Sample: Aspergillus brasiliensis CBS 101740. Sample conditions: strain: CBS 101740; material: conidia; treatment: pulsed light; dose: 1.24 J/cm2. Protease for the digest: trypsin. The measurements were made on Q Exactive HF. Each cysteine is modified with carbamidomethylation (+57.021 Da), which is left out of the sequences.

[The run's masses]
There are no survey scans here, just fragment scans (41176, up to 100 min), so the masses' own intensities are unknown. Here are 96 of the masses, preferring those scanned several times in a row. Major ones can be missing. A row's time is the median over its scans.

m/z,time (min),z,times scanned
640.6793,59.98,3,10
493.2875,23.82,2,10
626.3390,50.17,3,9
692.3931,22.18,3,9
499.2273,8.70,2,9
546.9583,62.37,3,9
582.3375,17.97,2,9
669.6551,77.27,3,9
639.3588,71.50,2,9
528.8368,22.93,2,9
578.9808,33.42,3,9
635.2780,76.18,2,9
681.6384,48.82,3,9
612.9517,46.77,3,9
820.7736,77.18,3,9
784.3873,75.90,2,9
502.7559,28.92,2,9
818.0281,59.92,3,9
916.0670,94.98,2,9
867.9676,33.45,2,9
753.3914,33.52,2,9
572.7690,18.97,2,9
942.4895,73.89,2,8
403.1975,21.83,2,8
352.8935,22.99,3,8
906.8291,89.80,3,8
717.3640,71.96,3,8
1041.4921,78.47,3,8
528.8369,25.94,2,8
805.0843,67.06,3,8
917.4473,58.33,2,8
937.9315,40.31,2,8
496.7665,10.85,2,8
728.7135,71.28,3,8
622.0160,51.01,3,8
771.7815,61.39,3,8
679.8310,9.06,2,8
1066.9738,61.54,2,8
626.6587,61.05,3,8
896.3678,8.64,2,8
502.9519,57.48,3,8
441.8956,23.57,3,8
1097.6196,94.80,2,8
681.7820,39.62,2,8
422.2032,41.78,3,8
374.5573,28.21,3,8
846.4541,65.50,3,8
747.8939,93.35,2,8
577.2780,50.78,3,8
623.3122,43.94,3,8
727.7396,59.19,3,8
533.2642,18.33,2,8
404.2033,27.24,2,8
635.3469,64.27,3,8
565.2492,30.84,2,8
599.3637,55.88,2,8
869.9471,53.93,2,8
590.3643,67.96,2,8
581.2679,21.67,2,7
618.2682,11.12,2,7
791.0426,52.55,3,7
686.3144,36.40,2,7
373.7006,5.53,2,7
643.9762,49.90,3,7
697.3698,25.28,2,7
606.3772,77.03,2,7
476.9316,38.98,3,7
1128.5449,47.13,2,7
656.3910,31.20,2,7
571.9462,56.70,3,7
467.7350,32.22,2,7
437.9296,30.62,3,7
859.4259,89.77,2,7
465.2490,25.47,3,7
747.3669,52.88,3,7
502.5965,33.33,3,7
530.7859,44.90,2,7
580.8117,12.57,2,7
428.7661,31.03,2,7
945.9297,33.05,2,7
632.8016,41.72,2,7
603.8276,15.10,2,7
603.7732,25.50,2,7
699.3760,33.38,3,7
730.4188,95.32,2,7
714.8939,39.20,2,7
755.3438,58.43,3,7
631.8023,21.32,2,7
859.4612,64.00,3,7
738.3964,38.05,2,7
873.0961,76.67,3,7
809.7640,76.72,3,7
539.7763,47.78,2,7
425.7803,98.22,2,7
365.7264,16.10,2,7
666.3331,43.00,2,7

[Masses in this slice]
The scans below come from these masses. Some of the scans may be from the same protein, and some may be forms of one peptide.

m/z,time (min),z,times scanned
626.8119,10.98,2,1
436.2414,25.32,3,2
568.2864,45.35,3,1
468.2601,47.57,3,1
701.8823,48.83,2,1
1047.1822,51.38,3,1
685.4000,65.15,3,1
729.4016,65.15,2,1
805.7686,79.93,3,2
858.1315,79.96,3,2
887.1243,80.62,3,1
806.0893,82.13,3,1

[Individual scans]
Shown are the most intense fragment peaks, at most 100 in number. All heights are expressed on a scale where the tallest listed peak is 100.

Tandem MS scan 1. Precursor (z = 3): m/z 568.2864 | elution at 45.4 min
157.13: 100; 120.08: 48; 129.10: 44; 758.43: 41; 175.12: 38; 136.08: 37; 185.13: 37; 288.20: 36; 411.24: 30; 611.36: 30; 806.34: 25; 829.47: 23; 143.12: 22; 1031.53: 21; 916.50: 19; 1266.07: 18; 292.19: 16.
Likeliest peptide: AIETAADDSAFSIHVR
Assignment confidence: very strong
Close rivals: nothing close
Protein: Protein transport protein SEC31 (ASPBRDRAFT_39048, A0A1L9UYA8)
Annotation: a2 at 157.13; Imm-F at 120.08; y6 at 758.43; y1 at 175.12; b2 at 185.13; y3 at 411.24; y5 at 611.36; y7 at 829.47; y9 at 1031.53; y8 at 916.50

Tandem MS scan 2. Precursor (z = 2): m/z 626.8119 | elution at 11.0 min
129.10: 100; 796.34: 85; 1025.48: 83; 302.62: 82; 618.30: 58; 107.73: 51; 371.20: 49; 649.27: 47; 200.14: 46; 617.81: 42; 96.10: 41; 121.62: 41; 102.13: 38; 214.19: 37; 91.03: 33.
Likeliest peptide: QVTKFEDTER
Assignment confidence: moderate
Close rivals: nothing close
Protein: Protein transport protein SEC31 (ASPBRDRAFT_39048, A0A1L9UYA8), if the peptide is right
Annotation: y6 at 796.34; y8 at 1025.48; precursor-NH3++ at 618.30; y5 at 649.27; a2 at 200.14; precursor-H2O++ at 617.81

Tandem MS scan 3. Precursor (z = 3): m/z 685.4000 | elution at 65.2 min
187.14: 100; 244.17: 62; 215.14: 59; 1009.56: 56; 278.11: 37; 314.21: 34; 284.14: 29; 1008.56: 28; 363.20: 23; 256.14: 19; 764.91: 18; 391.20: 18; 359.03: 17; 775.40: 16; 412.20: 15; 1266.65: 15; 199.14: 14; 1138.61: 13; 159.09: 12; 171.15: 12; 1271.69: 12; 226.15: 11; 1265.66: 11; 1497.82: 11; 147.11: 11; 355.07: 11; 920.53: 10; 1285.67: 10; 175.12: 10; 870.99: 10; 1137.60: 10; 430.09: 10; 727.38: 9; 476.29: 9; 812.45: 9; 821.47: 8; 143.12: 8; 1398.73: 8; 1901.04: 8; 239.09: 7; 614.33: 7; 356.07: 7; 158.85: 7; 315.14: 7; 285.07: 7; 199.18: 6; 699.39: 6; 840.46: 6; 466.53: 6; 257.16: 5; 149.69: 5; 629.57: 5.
Likeliest peptide: TIVVIGTVTDDNRLLTVPK
Assignment confidence: strong
Close rivals: nothing close
Protein: Large ribosomal subunit protein uL15/eL18 domain-containing protein (ASPBRDRAFT_186957, A0A1L9U752)
Annotation: a2 at 187.14; y2 at 244.17; b2 at 215.14; b3 at 314.21; y14++ at 764.91; y11 at 1271.69; y2-H2O at 226.15; b14 at 1497.82; y1 at 147.11; y17++ at 920.53; y16++ at 870.99; y15++ at 821.47

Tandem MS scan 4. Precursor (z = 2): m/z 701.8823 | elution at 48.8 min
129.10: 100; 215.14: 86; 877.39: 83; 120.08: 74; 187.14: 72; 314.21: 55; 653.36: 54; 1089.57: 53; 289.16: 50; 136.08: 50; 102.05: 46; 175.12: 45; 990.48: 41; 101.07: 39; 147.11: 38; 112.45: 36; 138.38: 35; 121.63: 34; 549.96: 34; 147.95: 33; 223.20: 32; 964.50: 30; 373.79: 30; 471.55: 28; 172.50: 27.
Likeliest peptide: TIVVIGTVTDDNR
Assignment confidence: very strong
Close rivals: nothing close
Protein: Large ribosomal subunit protein uL15/eL18 domain-containing protein (ASPBRDRAFT_186957, A0A1L9U752)
Annotation: b2 at 215.14; y8 at 877.39; a2 at 187.14; b3 at 314.21; y2 at 289.16; y1 at 175.12; y9 at 990.48

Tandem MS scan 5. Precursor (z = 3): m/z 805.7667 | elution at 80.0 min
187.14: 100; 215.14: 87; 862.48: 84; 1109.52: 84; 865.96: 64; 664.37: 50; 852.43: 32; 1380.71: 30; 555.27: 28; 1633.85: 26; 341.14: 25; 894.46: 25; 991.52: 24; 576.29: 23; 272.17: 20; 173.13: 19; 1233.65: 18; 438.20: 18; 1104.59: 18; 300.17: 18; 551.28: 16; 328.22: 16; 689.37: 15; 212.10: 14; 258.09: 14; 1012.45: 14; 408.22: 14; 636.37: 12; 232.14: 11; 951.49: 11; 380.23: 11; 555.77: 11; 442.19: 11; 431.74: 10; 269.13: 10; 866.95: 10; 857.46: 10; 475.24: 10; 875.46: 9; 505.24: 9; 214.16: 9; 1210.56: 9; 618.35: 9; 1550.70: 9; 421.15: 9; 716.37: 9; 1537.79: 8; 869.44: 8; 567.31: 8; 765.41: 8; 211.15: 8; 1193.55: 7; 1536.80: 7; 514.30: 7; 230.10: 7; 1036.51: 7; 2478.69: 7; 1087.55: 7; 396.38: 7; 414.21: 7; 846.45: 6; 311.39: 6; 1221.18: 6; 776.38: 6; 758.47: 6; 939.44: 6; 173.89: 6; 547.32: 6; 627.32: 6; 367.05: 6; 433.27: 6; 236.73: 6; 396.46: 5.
Likeliest peptide: TILWNGPPGVFELEPFANGTKK
Assignment confidence: strong
Close rivals: nothing close
Protein: Phosphoglycerate kinase (ASPBRDRAFT_121608, A0A1L9UQT3)
Annotation: a2 at 187.14; b2 at 215.14; y8 at 862.48; y16++ at 865.96; y12 at 1380.71; y15 at 1633.85; y17++ at 894.46; y9 at 991.52; int LW-CO at 272.17; y11 at 1233.65; y10 at 1104.59; int LW at 300.17; b3 at 328.22; y18++ at 951.49; y8++ at 431.74; int NGP at 269.13; y6 at 618.35; y14 isotope at 1537.79; y14 at 1536.80; b4 at 514.30; int LWN at 414.21; y5 at 547.32; y4 at 433.27

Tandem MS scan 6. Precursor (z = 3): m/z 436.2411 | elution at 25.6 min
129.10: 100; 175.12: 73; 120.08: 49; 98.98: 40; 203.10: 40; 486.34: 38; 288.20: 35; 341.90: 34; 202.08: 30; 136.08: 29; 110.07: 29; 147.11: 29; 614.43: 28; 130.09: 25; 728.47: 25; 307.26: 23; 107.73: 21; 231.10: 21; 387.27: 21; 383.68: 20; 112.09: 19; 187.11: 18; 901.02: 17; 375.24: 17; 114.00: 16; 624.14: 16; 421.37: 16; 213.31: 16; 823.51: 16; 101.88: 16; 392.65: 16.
Likeliest peptide: TESNFNKVVLR
Assignment confidence: very strong
Close rivals: nothing close
Protein: Large ribosomal subunit protein uL15/eL18 domain-containing protein (ASPBRDRAFT_186957, A0A1L9U752)
Annotation: y1 at 175.12; Imm-F at 120.08; a2 at 203.10; y4 at 486.34; y2 at 288.20; y5 at 614.43; y6 at 728.47; b2 at 231.10; y3 at 387.27; Imm-R-NH3 at 112.09

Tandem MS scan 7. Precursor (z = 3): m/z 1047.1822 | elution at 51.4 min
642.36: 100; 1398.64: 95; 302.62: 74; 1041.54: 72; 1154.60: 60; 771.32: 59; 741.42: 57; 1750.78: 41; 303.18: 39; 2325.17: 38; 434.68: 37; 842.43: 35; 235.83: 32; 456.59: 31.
Likeliest peptide: HGQNGYNPTISSAAPGSTTAALGQDVPLEQR with an M+2 precursor
Assignment confidence: weak
Close rivals: nothing close
Protein: AMP-activated protein kinase glycogen-binding domain-containing protein (ASPBRDRAFT_583032, A0A1L9UJW4), if the peptide is right
Annotation: y5 at 642.36; b14 at 1398.64; y9 at 1041.54; y10 at 1154.60; b7 at 771.32; y6 at 741.42; y2 at 303.18

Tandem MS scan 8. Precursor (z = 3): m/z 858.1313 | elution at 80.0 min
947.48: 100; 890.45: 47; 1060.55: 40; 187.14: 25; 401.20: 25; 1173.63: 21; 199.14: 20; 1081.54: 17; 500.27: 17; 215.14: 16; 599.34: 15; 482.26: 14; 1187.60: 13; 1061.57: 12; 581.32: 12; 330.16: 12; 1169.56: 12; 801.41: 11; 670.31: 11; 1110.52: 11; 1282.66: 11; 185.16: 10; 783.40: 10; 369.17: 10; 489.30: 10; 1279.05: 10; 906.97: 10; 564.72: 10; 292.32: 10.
Likeliest peptide: TLDAVVSAAQSGSIVIIGGGDTATVAAK
Assignment confidence: strong
Close rivals: nothing close
Protein: Phosphoglycerate kinase (ASPBRDRAFT_121608, A0A1L9UQT3)
Annotation: y11 at 947.48; y10 at 890.45; y12 at 1060.55; a2 at 187.14; b4 at 401.20; y13 at 1173.63; int VV at 199.14; b5 at 500.27; b2 at 215.14; b6 at 599.34; b5-H2O at 482.26; b13 at 1187.60; b6-H2O at 581.32; b3 at 330.16; b13-H2O at 1169.56; b14-H2O at 1282.66; y5 at 489.30

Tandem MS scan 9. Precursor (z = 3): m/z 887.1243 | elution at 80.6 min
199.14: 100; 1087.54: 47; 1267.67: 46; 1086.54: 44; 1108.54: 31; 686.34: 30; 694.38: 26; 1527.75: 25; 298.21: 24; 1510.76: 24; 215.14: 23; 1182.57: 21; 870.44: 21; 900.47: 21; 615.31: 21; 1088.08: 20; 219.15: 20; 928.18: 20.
Likeliest peptide: VVVFGSGSAGTGIAEQLADTIATETHK
Assignment confidence: strong
Close rivals: nothing close
Protein: Malic enzyme (ASPBRDRAFT_137776, A0A1L9U4N2)
Annotation: b2 at 199.14; y10 isotope at 1087.54; y10 at 1086.54; y6 at 686.34; y14 at 1527.75; b3 at 298.21; y14-NH3 at 1510.76; int TI at 215.14; y11-NH3 at 1182.57; y8 at 900.47; y5 at 615.31

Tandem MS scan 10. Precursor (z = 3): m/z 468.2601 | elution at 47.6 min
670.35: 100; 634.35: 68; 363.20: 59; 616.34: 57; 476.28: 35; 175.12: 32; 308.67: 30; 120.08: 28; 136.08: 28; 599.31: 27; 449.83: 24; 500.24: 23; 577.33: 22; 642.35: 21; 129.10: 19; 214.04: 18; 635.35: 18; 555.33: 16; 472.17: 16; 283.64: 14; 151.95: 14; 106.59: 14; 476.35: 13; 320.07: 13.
Likeliest peptide: DIRDVAVGTLSTR
Assignment confidence: very strong
Close rivals: nothing close
Protein: MPN domain-containing protein (ASPBRDRAFT_123548, A0A1L9UMY9)
Annotation: b6 at 670.35; y6 at 634.35; y3 at 363.20; y6-H2O at 616.34; y4 at 476.28; y1 at 175.12; y6-H2O++ at 308.67; b5 at 599.31; b4 at 500.24; y5 at 577.33; a6 at 642.35

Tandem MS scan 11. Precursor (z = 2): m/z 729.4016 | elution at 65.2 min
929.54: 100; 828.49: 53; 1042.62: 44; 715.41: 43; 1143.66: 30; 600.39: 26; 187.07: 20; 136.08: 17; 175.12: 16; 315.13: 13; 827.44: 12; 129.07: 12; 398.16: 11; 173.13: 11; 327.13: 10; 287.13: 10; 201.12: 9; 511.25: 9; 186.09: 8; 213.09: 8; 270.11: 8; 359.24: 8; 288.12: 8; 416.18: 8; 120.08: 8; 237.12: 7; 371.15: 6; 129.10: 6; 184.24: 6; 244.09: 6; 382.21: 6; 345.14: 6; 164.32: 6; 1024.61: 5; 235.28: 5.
Likeliest peptide: AGGETLTLDQLALR
Assignment confidence: very strong
Close rivals: nothing close
Protein: Large ribosomal subunit protein uL15/eL18 domain-containing protein (ASPBRDRAFT_186957, A0A1L9U752)
Annotation: y8 at 929.54; y7 at 828.49; y9 at 1042.62; y6 at 715.41; y10 at 1143.66; y5 at 600.39; int GE at 187.07; y1 at 175.12; b4 at 315.13; b2 at 129.07; b5-H2O at 398.16; a4 at 287.13; b6-H2O at 511.25; b3 at 186.09; int GET-H2O at 270.11; y3 at 359.24; int GET at 288.12; b5 at 416.18; int DQ at 244.09; int GGET at 345.14; y9-H2O at 1024.61

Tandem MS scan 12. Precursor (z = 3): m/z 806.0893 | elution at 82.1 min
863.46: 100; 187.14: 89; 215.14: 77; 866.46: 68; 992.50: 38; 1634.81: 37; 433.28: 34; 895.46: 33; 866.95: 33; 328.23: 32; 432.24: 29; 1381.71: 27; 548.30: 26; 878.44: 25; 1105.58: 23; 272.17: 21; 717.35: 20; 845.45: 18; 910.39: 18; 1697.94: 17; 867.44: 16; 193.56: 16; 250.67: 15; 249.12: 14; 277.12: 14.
Against scan 5, this peptide measures about 0.97 Da heavier. Shared peaks include that scan's b2, b3 and y4. Shifted by that mass, divided by the ion's charge: that scan's y8 to 863.46, y9 to 992.50, y10 to 1105.58, y12 to 1381.71, y16++ to 866.46.
Likeliest peptide: TILWNGPPGVFELEPFAN[+0.9840]GTKK
Assignment confidence: strong
Close rivals: nothing close
Protein: Phosphoglycerate kinase (ASPBRDRAFT_121608, A0A1L9UQT3)
Annotation: y8 at 863.46; a2 at 187.14; b2 at 215.14; y16++ at 866.46; y9 at 992.50; y4 at 433.28; b3 at 328.23; y8++ at 432.24; y12 at 1381.71; y5 at 548.30; y10 at 1105.58; y8-H2O at 845.45

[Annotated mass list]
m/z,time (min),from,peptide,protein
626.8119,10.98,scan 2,QVTKFEDTER (uncertain),"Protein transport protein SEC31 (A0A1L9UYA8), if the peptide is right"
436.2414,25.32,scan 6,TESNFNKVVLR,Large ribosomal subunit protein uL15/eL18 domain-containing protein (A0A1L9U752)
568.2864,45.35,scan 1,AIETAADDSAFSIHVR,Protein transport protein SEC31 (A0A1L9UYA8)
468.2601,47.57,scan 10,DIRDVAVGTLSTR,MPN domain-containing protein (A0A1L9UMY9)
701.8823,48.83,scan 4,TIVVIGTVTDDNR,Large ribosomal subunit protein uL15/eL18 domain-containing protein (A0A1L9U752)
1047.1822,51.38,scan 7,HGQNGYNPTISSAAPGSTTAALGQDVPLEQR with an M+2 precursor (uncertain),"AMP-activated protein kinase glycogen-binding domain-containing protein (A0A1L9UJW4), if the peptide is right"
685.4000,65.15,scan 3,TIVVIGTVTDDNRLLTVPK,Large ribosomal subunit protein uL15/eL18 domain-containing protein (A0A1L9U752)
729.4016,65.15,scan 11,AGGETLTLDQLALR,Large ribosomal subunit protein uL15/eL18 domain-containing protein (A0A1L9U752)
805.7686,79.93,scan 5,TILWNGPPGVFELEPFANGTKK,Phosphoglycerate kinase (A0A1L9UQT3)
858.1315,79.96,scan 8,TLDAVVSAAQSGSIVIIGGGDTATVAAK,Phosphoglycerate kinase (A0A1L9UQT3)
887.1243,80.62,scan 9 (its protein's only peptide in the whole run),VVVFGSGSAGTGIAEQLADTIATETHK,Malic enzyme (A0A1L9U4N2) (rests on one peptide)
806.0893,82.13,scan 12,TILWNGPPGVFELEPFAN[+0.9840]GTKK,Phosphoglycerate kinase (A0A1L9UQT3)

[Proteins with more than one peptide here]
- Scans 3, 4, 6 and 11: 4 peptides of Large ribosomal subunit protein uL15/eL18 domain-containing protein (ASPBRDRAFT_186957, A0A1L9U752). These scans cover residues 39-49, 78-96 and 115-128 of its 190 residues.
- Scans 5, 8 and 12: 2 peptides of Phosphoglycerate kinase (ASPBRDRAFT_121608, A0A1L9UQT3). These scans cover residues 333-382 of its 417 residues.